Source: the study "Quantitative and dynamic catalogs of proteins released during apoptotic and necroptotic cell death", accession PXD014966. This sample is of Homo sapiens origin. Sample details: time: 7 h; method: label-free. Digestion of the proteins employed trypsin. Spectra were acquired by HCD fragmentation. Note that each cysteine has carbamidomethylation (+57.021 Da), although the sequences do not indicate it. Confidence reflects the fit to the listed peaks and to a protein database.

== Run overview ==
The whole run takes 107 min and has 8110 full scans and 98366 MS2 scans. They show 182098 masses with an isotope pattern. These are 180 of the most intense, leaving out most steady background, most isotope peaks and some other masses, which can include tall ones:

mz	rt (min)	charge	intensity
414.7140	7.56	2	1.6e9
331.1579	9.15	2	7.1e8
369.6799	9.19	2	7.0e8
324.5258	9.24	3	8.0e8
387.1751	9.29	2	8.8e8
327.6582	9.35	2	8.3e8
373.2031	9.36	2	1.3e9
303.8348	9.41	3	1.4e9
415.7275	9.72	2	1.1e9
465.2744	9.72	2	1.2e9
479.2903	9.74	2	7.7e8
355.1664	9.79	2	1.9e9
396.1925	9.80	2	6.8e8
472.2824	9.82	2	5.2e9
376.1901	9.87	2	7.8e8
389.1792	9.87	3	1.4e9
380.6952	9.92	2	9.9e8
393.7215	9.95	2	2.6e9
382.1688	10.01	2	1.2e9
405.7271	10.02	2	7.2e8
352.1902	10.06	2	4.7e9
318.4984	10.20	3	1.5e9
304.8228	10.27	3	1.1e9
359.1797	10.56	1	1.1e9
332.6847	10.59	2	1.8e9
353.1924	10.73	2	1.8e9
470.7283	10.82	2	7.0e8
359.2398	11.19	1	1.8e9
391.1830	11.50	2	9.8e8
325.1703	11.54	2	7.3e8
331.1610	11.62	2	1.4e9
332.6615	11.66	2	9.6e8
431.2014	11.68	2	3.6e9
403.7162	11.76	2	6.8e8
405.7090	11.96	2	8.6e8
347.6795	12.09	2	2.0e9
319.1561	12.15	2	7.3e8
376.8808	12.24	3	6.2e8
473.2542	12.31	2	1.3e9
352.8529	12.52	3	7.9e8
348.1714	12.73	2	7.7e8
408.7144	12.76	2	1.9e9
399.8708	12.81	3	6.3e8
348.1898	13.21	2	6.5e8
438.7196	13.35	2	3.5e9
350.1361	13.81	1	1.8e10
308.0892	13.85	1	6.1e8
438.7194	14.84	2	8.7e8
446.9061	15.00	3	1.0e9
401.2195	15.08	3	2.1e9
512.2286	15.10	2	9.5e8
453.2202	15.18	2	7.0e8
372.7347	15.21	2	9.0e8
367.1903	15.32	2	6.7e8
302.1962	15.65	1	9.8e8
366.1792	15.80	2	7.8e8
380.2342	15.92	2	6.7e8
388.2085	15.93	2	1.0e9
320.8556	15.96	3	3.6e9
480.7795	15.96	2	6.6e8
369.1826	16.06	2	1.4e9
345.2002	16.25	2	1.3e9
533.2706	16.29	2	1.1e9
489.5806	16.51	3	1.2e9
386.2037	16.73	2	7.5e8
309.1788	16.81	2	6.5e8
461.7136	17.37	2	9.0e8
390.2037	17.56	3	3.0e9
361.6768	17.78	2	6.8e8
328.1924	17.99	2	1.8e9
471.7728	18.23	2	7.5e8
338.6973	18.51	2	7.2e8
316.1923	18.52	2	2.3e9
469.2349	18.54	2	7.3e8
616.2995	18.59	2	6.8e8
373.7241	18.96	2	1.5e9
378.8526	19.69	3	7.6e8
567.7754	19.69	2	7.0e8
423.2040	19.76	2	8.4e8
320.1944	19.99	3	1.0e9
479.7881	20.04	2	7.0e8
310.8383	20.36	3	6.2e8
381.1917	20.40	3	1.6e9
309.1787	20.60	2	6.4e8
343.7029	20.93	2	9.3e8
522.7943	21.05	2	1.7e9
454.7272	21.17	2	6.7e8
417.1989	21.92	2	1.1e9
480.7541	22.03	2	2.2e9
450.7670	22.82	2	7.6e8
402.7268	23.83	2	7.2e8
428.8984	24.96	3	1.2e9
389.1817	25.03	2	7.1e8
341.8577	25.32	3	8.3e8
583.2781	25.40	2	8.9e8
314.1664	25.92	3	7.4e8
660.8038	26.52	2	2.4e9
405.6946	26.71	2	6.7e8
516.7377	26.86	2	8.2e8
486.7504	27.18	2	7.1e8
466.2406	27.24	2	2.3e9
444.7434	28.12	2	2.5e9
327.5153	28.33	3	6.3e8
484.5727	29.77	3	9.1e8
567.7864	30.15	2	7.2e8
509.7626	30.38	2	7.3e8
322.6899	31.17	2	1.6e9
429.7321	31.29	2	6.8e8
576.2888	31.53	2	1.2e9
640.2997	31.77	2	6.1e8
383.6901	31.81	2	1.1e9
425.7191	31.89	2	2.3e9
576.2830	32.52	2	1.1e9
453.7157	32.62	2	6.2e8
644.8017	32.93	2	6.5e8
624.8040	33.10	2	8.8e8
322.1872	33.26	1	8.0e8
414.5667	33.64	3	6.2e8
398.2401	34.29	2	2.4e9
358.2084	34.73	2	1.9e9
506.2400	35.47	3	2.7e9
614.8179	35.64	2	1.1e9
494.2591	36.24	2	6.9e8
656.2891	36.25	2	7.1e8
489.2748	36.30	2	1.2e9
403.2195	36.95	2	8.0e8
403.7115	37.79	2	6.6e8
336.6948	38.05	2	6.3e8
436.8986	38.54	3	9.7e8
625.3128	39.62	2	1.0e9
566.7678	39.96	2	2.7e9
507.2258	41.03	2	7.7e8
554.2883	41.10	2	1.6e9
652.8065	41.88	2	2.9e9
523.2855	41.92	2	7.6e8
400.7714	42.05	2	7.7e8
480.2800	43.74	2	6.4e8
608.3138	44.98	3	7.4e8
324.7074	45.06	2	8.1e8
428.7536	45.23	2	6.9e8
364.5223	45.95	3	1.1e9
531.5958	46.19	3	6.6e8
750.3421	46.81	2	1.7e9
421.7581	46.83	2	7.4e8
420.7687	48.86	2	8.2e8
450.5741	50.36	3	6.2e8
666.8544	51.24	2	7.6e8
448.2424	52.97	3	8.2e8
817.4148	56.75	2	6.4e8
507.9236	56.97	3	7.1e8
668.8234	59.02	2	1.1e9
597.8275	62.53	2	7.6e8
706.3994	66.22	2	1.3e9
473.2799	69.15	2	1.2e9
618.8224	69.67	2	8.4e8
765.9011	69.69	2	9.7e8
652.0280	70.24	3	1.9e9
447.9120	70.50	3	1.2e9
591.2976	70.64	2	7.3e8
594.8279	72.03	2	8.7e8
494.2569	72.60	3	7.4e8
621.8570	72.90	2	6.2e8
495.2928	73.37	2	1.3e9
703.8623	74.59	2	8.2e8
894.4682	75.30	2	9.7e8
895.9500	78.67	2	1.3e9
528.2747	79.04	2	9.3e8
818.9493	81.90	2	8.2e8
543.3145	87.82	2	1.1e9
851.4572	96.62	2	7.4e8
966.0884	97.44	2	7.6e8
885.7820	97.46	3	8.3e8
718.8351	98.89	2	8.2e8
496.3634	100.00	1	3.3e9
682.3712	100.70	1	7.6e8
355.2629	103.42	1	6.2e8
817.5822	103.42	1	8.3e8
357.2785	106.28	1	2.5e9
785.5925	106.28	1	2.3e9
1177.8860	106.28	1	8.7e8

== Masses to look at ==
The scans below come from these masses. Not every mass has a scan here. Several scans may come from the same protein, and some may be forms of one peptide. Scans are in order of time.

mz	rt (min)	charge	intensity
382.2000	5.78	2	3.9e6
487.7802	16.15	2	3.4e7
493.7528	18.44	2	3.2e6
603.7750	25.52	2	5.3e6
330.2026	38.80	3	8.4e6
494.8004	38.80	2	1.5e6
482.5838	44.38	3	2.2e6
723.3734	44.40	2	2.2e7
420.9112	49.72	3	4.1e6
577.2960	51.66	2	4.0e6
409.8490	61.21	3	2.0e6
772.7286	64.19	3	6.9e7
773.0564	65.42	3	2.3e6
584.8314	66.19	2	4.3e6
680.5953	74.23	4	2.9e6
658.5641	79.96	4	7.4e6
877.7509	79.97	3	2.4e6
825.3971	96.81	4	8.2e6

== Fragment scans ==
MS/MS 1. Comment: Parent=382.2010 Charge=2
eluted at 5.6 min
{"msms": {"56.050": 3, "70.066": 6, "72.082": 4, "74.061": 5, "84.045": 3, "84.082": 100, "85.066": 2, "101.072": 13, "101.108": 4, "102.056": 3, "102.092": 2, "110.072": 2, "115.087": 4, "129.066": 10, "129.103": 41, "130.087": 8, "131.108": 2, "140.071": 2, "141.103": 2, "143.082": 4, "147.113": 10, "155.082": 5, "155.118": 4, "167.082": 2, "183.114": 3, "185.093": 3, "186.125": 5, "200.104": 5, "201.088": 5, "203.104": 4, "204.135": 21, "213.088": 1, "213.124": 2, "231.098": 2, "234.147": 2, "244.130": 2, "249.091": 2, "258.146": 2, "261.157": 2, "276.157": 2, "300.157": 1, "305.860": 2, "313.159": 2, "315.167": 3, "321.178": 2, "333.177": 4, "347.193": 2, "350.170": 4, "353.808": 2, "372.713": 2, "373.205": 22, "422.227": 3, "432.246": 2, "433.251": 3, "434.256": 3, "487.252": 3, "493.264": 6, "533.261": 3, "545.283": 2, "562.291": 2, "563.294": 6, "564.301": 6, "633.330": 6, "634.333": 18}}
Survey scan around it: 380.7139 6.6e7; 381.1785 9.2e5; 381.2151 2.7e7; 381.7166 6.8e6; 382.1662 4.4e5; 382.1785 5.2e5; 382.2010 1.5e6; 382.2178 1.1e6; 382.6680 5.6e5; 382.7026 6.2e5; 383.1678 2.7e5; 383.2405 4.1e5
Ranking:
1. GAAAATSSK - 99%
Fragment ions: 74.061: immonium T, 84.082: immonium K-17, 101.072: a2, 101.108: immonium K, 129.066: b2, 129.103: y1-18, 130.087: y1-17, 147.113: y1, 200.104: b3, 203.104: y4-17^2+, 234.147: y2, 321.178: y3, 422.227: y4, 493.264: y5, 564.301: y6

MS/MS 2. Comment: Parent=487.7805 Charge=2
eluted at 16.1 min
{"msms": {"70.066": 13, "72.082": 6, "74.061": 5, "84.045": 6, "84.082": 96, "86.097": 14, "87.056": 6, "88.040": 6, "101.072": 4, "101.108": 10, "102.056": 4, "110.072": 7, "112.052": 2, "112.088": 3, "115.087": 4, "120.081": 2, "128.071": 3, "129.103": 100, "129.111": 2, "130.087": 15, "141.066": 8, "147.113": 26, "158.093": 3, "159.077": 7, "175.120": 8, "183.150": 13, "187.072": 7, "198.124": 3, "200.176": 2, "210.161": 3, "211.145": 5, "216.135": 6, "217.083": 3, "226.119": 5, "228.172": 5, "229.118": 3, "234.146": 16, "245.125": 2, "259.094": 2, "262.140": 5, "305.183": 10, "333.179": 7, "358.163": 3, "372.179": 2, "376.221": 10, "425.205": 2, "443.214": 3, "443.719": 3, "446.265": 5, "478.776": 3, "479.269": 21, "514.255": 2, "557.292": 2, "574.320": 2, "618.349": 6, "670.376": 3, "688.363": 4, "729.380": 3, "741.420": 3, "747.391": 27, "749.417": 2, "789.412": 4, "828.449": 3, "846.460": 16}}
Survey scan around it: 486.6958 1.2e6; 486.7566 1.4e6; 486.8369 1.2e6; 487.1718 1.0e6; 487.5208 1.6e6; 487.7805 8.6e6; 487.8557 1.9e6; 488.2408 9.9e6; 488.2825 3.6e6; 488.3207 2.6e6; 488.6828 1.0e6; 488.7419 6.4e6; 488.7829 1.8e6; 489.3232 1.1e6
Ranking:
1. KVEEIAASK - 99%
Fragment ions: 72.082: immonium V, 84.045: immonium E-18, 84.082: immonium K-17, 86.097: immonium L/I, 101.108: a1, 102.056: immonium E, 129.103: y1-18, 130.087: y1-17, 147.113: y1, 200.176: a2, 210.161: b2-18, 211.145: b2-17, 216.135: y2-18, 228.172: b2, 234.146: y2, 305.183: y3, 358.163: int. VEE, 372.179: int. EEI, 376.221: y4, 443.214: int. EEIA, 478.776: precursor-18^2+, 479.269: precursor-17^2+, 618.349: y6, 670.376: b6, 729.380: y7-18, 741.420: b7, 747.391: y7, 828.449: b8, 846.460: y8

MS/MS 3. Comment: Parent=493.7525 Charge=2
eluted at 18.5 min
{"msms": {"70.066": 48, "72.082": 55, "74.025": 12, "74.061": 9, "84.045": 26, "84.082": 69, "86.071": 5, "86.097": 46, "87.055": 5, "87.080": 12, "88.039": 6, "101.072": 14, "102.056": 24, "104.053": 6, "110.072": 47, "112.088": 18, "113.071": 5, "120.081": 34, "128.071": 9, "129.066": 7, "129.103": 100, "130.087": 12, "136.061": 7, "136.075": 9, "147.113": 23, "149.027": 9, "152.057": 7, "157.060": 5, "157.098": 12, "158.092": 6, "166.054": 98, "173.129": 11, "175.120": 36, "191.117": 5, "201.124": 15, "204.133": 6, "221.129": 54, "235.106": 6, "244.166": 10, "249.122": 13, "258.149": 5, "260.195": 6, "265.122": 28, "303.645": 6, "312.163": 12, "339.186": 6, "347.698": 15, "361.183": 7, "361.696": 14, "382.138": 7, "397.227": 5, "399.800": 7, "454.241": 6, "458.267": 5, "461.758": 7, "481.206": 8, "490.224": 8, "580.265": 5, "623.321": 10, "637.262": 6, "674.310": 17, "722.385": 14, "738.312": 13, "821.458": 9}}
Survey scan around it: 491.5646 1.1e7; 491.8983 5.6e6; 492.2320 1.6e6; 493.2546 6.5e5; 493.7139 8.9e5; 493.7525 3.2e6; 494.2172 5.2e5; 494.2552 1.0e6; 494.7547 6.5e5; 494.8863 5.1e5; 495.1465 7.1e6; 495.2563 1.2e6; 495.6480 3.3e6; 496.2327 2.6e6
Ranking: no peptide assigned

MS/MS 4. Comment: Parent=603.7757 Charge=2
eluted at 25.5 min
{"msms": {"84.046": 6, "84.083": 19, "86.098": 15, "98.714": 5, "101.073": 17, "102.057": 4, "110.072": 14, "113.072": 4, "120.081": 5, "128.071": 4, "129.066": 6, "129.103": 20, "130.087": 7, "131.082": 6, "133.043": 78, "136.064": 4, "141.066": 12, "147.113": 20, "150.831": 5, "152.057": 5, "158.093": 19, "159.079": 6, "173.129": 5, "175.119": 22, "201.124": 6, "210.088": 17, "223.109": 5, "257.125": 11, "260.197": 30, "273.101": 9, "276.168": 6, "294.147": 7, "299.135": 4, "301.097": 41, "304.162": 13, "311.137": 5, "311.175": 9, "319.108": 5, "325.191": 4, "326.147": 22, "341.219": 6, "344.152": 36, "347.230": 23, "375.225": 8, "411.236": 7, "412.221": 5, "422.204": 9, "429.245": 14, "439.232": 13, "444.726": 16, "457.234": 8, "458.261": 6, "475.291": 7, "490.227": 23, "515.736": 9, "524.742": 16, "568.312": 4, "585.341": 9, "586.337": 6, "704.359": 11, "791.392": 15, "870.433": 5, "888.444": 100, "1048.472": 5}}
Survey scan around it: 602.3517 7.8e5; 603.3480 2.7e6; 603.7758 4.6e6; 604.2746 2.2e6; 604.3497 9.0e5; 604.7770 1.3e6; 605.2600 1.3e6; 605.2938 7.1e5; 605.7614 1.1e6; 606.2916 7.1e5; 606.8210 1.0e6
Ranking:
1. GTCPSTLGEER - 99%
Fragment ions: 86.098: immonium L/I, 131.082: a2, 133.043: immonium C(cam), 141.066: b2-18, 158.093: y1-17, 159.079: b2, 175.119: y1, 301.097: b3-18, 304.162: y2, 319.108: b3, 444.726: y8^2+, 490.227: y4, 515.736: y9-18^2+, 524.742: y9^2+, 704.359: y6, 791.392: y7, 870.433: y8-18, 888.444: y8, 1048.472: y9

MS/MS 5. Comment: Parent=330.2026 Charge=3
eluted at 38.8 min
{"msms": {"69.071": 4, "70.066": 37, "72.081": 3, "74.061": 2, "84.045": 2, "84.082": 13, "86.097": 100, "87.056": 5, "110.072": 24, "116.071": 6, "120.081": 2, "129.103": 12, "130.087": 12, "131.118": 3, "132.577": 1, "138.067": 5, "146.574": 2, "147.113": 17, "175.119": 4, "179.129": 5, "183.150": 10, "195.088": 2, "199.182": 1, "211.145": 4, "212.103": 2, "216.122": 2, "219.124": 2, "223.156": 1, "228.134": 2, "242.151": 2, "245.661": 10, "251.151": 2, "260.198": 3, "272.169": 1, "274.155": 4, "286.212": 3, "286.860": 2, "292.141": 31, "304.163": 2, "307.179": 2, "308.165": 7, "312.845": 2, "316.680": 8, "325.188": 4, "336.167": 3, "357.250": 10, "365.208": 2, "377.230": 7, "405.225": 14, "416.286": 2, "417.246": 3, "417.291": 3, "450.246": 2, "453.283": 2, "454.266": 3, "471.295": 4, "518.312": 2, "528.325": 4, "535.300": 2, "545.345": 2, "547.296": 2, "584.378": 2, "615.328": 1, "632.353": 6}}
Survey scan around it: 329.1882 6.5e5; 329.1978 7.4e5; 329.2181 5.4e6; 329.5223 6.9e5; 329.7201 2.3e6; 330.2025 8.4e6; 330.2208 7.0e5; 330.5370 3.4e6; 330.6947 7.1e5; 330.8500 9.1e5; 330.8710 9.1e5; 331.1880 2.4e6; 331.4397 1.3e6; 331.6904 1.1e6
Ranking:
1. PGHIINPIK - 99%
Fragment ions: 70.066: immonium P, 74.061: y1^2+, 84.082: immonium K-17, 86.097: immonium L/I, 87.056: immonium N, 110.072: immonium H, 129.103: y1-18, 130.087: y1-17, 146.574: b3^2+, 147.113: y1, 179.129: y3^2+, 183.150: int. PI-28, 195.088: int. GH, 211.145: int. PI, 212.103: int. NP, 223.156: int. HI-28, 228.134: int. IN, 251.151: int. HI, 260.198: y2, 292.141: b3, 308.165: b6-17^2+, 316.680: b6^2+, 325.188: int. INP, 357.250: y3, 365.208: b7^2+, 377.230: a4, 405.225: b4, 453.283: y4-18, 454.266: y4-17, 471.295: y4, 518.312: b5, 584.378: y5, 615.328: b6-17, 632.353: b6

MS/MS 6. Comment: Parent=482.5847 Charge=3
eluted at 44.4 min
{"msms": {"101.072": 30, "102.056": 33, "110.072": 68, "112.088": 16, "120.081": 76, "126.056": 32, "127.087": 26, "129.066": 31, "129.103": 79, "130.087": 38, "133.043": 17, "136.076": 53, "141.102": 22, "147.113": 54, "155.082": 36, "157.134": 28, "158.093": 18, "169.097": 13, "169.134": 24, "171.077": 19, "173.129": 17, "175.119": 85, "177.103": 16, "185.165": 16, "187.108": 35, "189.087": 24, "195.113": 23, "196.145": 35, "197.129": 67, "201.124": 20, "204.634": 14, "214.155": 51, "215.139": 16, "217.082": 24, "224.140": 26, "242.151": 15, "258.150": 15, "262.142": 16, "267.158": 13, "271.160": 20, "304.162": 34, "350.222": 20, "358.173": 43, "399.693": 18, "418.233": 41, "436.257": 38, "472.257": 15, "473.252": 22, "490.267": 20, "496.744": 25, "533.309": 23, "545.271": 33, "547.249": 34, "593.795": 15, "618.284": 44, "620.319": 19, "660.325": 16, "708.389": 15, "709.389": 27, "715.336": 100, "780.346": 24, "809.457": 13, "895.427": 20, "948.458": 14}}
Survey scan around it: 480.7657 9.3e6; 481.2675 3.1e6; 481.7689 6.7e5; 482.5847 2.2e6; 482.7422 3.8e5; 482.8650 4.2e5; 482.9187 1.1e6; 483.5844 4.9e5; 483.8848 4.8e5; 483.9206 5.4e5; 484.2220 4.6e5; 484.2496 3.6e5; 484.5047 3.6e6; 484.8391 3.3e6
Ranking:
1. QLPPPPTPANEER - 99%
Fragment ions: 101.072: a1, 102.056: immonium E, 112.088: immonium R-17, 158.093: y1-17, 175.119: y1, 214.155: a2, 224.140: b2-18, 242.151: b2, 304.162: y2, 358.173: y6^2+, 399.693: y7-18^2+, 436.257: b4, 490.267: int. PPPPT, 496.744: y9-18^2+, 533.309: b5, 545.271: y10-18^2+, 547.249: y4, 593.795: y11-18^2+, 618.284: y5, 715.336: y6, 895.427: y8-18

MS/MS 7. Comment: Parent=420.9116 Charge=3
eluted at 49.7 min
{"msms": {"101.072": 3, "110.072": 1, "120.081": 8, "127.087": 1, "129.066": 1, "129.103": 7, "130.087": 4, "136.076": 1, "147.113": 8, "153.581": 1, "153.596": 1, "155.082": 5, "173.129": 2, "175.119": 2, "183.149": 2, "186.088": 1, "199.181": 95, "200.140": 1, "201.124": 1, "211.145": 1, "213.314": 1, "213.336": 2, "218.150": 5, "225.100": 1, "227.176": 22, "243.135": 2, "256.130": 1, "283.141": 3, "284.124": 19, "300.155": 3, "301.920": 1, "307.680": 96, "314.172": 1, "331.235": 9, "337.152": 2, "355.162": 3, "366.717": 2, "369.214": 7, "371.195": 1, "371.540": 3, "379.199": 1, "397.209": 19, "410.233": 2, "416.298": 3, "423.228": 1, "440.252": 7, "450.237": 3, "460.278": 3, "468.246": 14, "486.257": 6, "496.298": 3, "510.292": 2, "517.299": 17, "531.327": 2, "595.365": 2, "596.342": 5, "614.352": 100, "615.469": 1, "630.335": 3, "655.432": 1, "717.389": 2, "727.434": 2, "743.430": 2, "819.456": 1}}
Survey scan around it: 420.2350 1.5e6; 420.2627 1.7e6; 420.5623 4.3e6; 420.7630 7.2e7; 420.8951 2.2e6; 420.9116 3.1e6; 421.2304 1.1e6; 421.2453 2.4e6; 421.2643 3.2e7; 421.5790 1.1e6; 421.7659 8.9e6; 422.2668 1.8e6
Ranking:
1. GALSLSHVAHLR - 90%
Fragment ions: 101.072: a2, 110.072: immonium H, 129.066: b2, 175.119: y1, 366.717: y6^2+, 410.233: y7^2+, 496.298: y4, 510.292: y9^2+, 595.365: y5, 819.456: y7

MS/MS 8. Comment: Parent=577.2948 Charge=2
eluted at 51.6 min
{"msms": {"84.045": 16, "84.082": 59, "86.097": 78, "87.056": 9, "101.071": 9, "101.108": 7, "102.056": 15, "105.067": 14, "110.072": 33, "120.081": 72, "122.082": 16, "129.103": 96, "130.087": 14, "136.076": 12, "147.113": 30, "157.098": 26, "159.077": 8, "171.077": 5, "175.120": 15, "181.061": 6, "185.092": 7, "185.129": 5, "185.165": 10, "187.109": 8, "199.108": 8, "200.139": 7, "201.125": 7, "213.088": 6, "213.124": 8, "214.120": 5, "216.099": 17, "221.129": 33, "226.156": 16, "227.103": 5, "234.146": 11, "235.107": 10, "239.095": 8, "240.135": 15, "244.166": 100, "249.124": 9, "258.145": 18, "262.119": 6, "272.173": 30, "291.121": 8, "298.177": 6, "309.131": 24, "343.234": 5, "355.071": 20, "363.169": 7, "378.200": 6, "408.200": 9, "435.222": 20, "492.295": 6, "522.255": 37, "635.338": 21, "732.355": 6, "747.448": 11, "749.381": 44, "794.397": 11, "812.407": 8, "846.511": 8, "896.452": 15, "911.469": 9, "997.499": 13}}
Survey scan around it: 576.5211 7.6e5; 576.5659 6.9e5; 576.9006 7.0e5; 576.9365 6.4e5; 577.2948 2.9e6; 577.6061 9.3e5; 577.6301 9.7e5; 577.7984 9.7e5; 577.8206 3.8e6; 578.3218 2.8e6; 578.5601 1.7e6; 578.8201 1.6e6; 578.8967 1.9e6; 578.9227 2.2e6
Ranking:
1. GVTFNLSGGSSK - 99%
Fragment ions: 84.082: immonium K-17, 86.097: immonium L/I, 87.056: immonium N, 101.108: immonium K, 120.081: immonium F, 129.103: a2, 130.087: y1-17, 147.113: y1, 157.098: b2, 201.125: int. VT, 221.129: int. TF-28, 234.146: y2, 240.135: b3-18, 249.124: int. TF, 258.145: b3, 262.119: int. FN, 363.169: int. TFN, 378.200: y4, 435.222: y5, 522.255: y6, 635.338: y7, 732.355: y8-17, 749.381: y8, 896.452: y9, 997.499: y10
Likely also present: NGHVGISFVPK, 2+, precursor 577.82. Ions: 244.166: y2, 309.131: b3, 343.234: y3, 408.200: b4, 812.407: b8, 846.511: y8

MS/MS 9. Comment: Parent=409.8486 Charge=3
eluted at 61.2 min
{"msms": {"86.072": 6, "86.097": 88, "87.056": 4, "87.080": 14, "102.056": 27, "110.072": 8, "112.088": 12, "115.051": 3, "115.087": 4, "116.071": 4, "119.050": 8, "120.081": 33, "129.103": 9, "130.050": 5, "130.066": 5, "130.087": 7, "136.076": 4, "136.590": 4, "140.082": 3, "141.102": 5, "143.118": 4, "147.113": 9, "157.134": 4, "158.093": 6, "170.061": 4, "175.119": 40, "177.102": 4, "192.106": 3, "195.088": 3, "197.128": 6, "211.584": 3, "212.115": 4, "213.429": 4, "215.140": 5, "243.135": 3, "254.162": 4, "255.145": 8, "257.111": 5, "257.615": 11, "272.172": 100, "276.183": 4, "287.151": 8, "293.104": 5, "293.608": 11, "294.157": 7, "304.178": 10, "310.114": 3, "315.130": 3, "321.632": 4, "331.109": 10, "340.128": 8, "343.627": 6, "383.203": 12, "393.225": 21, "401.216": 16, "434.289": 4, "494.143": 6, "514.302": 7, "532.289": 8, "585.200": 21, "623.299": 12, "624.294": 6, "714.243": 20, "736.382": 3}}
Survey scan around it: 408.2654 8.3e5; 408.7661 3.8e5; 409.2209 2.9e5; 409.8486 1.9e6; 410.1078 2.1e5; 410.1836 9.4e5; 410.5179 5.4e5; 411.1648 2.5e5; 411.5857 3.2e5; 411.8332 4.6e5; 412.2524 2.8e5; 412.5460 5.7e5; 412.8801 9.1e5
Ranking:
1. FRIDELEPR plus an iron(III) ion in place of three protons (+52.911 Da), site not determined - 90%
Fragment ions: 86.097: immonium L/I, 102.056: immonium E, 112.088: immonium R-17, 120.081: immonium F, 136.590: y2^2+, 158.093: y1-17, 175.119: y1, 192.106: y3-18^2+, 215.140: int. EL-28, 243.135: int. EL, 254.162: y2-18, 255.145: y2-17, 272.172: y2, 276.183: a2, 287.151: b2-17, 293.104: b4^2+, 304.178: b2, 383.203: y3-18, 401.216: y3, 514.302: y4, 585.200: b4, 714.243: b5

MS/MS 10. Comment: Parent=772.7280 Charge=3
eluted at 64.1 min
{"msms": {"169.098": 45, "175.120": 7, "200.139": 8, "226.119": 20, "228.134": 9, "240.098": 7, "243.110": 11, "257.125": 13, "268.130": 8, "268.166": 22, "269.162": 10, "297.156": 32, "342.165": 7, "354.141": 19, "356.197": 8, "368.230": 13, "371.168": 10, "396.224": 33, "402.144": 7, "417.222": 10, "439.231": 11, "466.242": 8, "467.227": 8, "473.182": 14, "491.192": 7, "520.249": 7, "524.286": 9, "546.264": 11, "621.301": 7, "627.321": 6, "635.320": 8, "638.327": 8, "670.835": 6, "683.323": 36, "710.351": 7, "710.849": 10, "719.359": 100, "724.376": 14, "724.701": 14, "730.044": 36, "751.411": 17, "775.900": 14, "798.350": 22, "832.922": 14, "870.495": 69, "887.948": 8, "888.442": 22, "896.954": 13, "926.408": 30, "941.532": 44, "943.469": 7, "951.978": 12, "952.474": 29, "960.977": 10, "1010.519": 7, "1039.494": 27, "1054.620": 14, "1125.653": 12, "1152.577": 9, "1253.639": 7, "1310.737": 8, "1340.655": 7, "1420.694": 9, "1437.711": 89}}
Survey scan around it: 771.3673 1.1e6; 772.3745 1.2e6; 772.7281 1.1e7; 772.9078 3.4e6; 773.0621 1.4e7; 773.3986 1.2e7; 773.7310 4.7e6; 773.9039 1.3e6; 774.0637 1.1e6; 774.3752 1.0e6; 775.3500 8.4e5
Ranking:
1. GAPAVQQNIPSTLLQDHENQR - 99%
Fragment ions: 169.098: int. AP, 175.120: y1, 200.139: int. VQ-28, 226.119: b3, 228.134: int. VQ, 243.110: int. QN, 257.125: int. QQ, 268.166: int. PAV, 269.162: a4, 297.156: b4, 342.165: y5^2+, 368.230: a5, 371.168: int. QQN, 396.224: b5, 417.222: y3, 520.249: y8^2+, 524.286: b6, 546.264: y4, 627.321: y10^2+, 635.320: b7-17, 638.327: int. PAVQQN, 670.835: y11^2+, 683.323: y5, 710.351: y12-18^2+, 710.849: y12-17^2+, 719.359: y12^2+, 730.044: y19^3+, 775.900: y13^2+, 798.350: y6, 832.922: y14^2+, 887.948: y15-18^2+, 888.442: y15-17^2+, 896.954: y15^2+, 926.408: y7, 951.978: y16-18^2+, 952.474: y16-17^2+, 960.977: y16^2+, 1010.519: y17^2+, 1039.494: y8, 1152.577: y9, 1340.655: y11, 1420.694: y12-17, 1437.711: y12
Likely also present: SM(ox)GGAAIAPPTSLVEK, 2+, precursor 772.90. Ions: 491.192: b6, 870.495: y8, 941.532: y9, 1054.620: y10, 1125.653: y11, 1310.737: y14

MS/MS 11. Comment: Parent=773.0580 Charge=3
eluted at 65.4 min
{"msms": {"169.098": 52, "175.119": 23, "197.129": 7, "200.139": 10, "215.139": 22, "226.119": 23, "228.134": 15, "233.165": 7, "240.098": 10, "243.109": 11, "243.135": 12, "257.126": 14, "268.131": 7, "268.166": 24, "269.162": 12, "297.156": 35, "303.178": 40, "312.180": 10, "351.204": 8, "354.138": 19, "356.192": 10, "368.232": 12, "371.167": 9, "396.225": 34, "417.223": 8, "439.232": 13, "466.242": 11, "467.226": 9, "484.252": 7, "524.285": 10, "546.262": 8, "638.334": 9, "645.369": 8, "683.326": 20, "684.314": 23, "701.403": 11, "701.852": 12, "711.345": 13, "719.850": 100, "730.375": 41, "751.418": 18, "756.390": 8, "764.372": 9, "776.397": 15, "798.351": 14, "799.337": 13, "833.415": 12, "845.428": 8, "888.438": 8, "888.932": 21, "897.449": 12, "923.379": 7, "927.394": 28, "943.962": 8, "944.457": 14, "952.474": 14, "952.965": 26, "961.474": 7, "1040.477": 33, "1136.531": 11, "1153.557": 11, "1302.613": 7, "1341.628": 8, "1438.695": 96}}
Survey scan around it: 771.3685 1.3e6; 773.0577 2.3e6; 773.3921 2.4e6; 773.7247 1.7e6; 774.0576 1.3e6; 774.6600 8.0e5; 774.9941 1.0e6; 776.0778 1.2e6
Compared with scan 10, this peptide measures about 0.99 Da heavier. The peaks in common include scan 10's b4, b5, b6, y1, y3, y4, y5 and y6. Shifted by that mass, divided by the ion's charge: that scan's y7 to 927.394, y8 to 1040.477, y9 to 1153.557, y12 to 1438.695, y12^2+ to 719.850.
Ranking:
1. GAPAVQQNIPSTLLQ(deam)DHENQR - 95%
Fragment ions: 169.098: int. AP, 175.119: y1, 197.129: int. TL-18, 200.139: int. VQ-28, 215.139: int. TL, 226.119: b3, 228.134: int. VQ, 243.109: int. QN, 243.135: int. LQ(deam), 257.126: int. QQ, 268.166: int. PAV, 269.162: a4, 297.156: b4, 303.178: y2, 356.192: int. VQQ, 368.232: a5, 371.167: int. QQN, 396.225: b5, 417.223: y3, 484.252: int. QQNI, 524.285: b6, 546.262: y4, 683.326: y5, 711.345: y12-17^2+, 719.850: y12^2+, 730.375: y19^3+, 776.397: y13^2+, 798.351: y6, 833.415: y14^2+, 888.438: y15-18^2+, 888.932: y15-17^2+, 897.449: y15^2+, 927.394: y7, 952.474: y16-18^2+, 952.965: y16-17^2+, 961.474: y16^2+, 1040.477: y8, 1136.531: y9-17, 1153.557: y9, 1438.695: y12

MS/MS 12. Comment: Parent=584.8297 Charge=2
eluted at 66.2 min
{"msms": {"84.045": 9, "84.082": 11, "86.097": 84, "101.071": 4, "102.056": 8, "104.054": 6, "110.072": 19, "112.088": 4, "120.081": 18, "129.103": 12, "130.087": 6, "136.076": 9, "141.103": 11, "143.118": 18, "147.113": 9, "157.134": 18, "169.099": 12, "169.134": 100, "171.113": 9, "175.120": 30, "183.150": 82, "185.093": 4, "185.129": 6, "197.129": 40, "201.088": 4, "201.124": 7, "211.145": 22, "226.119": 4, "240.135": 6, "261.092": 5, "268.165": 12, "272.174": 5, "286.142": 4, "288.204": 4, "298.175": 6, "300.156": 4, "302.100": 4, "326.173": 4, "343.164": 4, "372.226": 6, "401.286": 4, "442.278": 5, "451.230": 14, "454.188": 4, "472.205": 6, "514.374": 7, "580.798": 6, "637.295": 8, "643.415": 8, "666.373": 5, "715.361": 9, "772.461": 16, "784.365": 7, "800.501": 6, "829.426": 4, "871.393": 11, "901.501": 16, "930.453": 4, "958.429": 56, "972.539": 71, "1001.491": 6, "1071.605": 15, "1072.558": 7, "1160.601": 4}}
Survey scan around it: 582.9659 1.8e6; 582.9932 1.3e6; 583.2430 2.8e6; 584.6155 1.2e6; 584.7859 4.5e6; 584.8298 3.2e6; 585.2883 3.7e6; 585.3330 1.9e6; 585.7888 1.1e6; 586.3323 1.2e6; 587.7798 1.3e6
Ranking:
1. PVAEEEILLR - 99%
Fragment ions: 84.045: immonium E-18, 86.097: immonium L/I, 102.056: immonium E, 112.088: immonium R-17, 143.118: int. VA-28, 169.134: a2, 171.113: int. VA, 175.120: y1, 197.129: b2, 201.088: int. AE, 268.165: b3, 288.204: y2, 300.156: int. VAE, 401.286: y3, 514.374: y4, 643.415: y5, 772.461: y6, 901.501: y7, 972.539: y8, 1071.605: y9

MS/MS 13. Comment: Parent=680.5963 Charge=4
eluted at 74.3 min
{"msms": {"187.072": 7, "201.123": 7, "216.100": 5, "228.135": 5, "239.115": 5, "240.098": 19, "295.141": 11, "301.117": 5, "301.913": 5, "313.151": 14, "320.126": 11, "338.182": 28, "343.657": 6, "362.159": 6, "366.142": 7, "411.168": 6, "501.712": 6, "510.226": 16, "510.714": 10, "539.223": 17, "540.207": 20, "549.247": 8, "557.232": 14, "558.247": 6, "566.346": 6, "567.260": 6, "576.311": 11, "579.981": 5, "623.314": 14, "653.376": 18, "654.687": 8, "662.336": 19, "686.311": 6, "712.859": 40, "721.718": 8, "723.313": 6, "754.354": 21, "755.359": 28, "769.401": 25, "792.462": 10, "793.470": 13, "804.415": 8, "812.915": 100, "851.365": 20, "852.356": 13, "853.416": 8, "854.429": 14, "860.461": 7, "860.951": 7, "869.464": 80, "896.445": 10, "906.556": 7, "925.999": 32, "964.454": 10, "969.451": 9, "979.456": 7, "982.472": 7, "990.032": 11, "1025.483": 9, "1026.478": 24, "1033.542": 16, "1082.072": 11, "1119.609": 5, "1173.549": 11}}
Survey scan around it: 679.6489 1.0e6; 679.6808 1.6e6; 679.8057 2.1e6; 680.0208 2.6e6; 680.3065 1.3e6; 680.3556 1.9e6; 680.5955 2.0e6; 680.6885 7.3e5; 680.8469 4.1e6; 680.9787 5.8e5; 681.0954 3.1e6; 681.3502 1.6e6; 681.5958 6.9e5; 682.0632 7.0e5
Ranking:
1. QQGNEPSQILSLTGDRVPLHCVDR - 99%
Fragment ions: 201.123: int. LS, 216.100: int. SQ, 239.115: b2-18, 240.098: b2-17, 295.141: int. PSQ-18, 301.117: int. GNE, 313.151: int. PSQ, 343.657: y5^2+, 411.168: b4-17, 539.223: b5-18, 540.207: b5-17, 549.247: y4, 557.232: b5, 576.311: y9^2+, 579.981: y15^3+, 662.336: y11^2+, 686.311: y5, 712.859: y12^2+, 721.718: y19^3+, 723.313: b7-18, 769.401: y13^2+, 804.415: y14-17^2+, 812.915: y14^2+, 851.365: b8-18, 852.356: b8-17, 854.429: b16-17^2+, 860.461: y15-18^2+, 860.951: y15-17^2+, 869.464: y15^2+, 896.445: y7, 925.999: y16^2+, 964.454: b9-18, 982.472: b9, 990.032: y17^2+, 1033.542: y18^2+, 1082.072: y19^2+

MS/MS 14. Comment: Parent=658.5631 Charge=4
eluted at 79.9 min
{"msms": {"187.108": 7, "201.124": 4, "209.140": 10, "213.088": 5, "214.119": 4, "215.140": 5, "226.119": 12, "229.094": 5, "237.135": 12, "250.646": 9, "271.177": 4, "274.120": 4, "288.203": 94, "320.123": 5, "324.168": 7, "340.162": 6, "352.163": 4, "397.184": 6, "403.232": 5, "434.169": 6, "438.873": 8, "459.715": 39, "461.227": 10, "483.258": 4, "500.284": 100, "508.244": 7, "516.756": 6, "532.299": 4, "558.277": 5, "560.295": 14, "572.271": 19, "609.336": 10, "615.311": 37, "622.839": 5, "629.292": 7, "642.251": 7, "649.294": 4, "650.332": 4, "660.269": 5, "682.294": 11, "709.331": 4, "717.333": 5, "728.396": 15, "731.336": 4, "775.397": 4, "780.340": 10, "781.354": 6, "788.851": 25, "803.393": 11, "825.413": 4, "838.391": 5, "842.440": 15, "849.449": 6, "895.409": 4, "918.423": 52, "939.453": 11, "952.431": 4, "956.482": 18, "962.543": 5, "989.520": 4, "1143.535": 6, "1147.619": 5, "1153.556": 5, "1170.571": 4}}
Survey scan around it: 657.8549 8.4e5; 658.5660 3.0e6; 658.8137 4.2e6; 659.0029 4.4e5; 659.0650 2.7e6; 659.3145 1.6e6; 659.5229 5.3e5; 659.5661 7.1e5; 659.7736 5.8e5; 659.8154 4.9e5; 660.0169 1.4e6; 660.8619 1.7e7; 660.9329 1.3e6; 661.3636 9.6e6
Ranking:
1. HVSHVGWDPQNGFDVNNLDPDLR - 99%
Fragment ions: 187.108: int. VS, 209.140: a2, 213.088: int. DP, 214.119: int. VN, 226.119: int. PQ, 229.094: int. NN, 237.135: b2, 250.646: y4^2+, 271.177: y2-17, 288.203: y2, 320.123: int. GFD, 324.168: b3, 340.162: int. PQN, 397.184: int. PQNG, 403.232: y3, 434.169: int. NGFD, 438.873: b12^3+, 459.715: b8^2+, 461.227: b4, 483.258: y4-17, 500.284: y4, 508.244: b9^2+, 532.299: a5, 560.295: b5, 572.271: b10^2+, 615.311: y5, 629.292: b11^2+, 649.294: b12-17^2+, 728.396: y6, 731.336: b13^2+, 775.397: a7, 780.340: b14-17^2+, 788.851: b14^2+, 803.393: b7, 825.413: y7-17, 838.391: b15^2+, 842.440: y7, 895.409: b16^2+, 918.423: b8, 939.453: y8-17, 952.431: b17^2+, 956.482: y8, 1143.535: b10, 1153.556: y10-17, 1170.571: y10

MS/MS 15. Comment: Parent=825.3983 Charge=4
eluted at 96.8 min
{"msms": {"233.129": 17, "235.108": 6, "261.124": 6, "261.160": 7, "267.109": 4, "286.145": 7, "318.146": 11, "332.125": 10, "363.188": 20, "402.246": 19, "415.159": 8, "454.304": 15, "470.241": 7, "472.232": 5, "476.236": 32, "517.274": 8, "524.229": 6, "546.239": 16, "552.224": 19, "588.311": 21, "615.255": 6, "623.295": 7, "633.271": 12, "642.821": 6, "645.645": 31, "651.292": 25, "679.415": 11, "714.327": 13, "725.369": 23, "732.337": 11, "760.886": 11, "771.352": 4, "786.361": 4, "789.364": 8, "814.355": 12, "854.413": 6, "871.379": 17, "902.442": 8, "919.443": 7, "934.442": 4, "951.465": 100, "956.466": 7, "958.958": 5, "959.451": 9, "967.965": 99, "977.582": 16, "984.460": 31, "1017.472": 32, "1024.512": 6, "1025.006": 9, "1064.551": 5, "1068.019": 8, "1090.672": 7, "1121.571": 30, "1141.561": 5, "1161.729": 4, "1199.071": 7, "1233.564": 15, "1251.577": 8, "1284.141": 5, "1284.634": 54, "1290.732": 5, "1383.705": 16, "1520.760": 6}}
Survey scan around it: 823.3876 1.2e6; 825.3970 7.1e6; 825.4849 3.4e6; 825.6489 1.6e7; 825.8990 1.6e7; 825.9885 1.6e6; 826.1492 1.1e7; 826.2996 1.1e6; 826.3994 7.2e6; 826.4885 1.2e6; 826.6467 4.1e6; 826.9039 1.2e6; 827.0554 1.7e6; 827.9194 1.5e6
Ranking:
1. PYGPMSVGLDFSLPGMEHVYGIPEHADNLR - 99%
Fragment ions: 233.129: a2, 235.108: int. FS, 261.124: b2, 267.109: int. EH, 286.145: y5-17^2+, 318.146: b3, 363.188: y6^2+, 402.246: y3, 476.236: y8^2+, 517.274: y4, 546.239: b5, 552.224: int. PGMEH, 588.311: y5, 615.255: b6-18, 633.271: b6, 642.821: y11^2+, 645.645: y17^3+, 651.292: int. PGMEHV, 714.327: b7-18, 725.369: y6, 732.337: b7, 760.886: y13^2+, 771.352: b8-18, 789.364: b8, 854.413: y7, 902.442: b9, 919.443: y16^2+, 934.442: y8-17, 951.465: y8, 958.958: y17-18^2+, 959.451: y17-17^2+, 967.965: y17^2+, 1017.472: b10, 1024.512: y18^2+, 1025.006: y18^2+ M+1, 1064.551: y9, 1068.019: y19^2+, 1121.571: y10, 1141.561: y20^2+, 1199.071: y21^2+, 1233.564: b12-18, 1251.577: b12, 1284.634: y11, 1383.705: y12, 1520.760: y13

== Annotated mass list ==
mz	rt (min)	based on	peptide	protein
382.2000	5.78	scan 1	GAAAATSSK	C19orf53
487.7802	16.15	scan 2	KVEEIAASK	RPL18A
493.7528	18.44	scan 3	unlabelled	-
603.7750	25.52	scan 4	GTCPSTLGEER	PNKD
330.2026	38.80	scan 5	PGHIINPIK	UTP14A
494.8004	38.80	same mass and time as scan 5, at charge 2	PGHIINPIK	UTP14A
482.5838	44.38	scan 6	QLPPPPTPANEER	WAS
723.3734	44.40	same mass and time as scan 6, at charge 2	QLPPPPTPANEER	WAS
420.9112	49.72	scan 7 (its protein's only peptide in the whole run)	GALSLSHVAHLR	UBOX5 (rests on one peptide)
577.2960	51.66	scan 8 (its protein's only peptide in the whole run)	GVTFNLSGGSSK	HIDE1 (rests on one peptide)
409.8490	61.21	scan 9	FRIDELEPR plus an iron(III) ion in place of three protons (+52.911 Da), site not determined	GANAB
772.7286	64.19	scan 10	GAPAVQQNIPSTLLQDHENQR	WAS
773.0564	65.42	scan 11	GAPAVQQNIPSTLLQ(deam)DHENQR	WAS
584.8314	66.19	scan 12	PVAEEEILLR	UTP14A (or a close relative)
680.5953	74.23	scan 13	QQGNEPSQILSLTGDRVPLHCVDR	NUP43
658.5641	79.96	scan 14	HVSHVGWDPQNGFDVNNLDPDLR	WAS
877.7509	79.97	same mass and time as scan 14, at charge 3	HVSHVGWDPQNGFDVNNLDPDLR	WAS
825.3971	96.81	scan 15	PYGPMSVGLDFSLPGMEHVYGIPEHADNLR	GANAB

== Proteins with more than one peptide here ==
- Scans 5 and 12: 2 peptides of U3 small nucleolar RNA-associated protein 14 homolog A (UTP14A, Q9BVJ6). These scans cover residues 413-422 and 725-733 of its 771 residues. 1 of the peptides could also come from a close relative.
- Scans 6, 10, 11 and 14: 3 peptides of Actin nucleation-promoting factor WAS (WAS, P42768). These scans cover residues 14-34, 158-170 and 246-268 of its 502 residues.
- Scans 9 and 15: 2 peptides of Neutral alpha-glucosidase AB (GANAB, Q14697). These scans cover residues 101-109 and 238-267 of its 944 residues.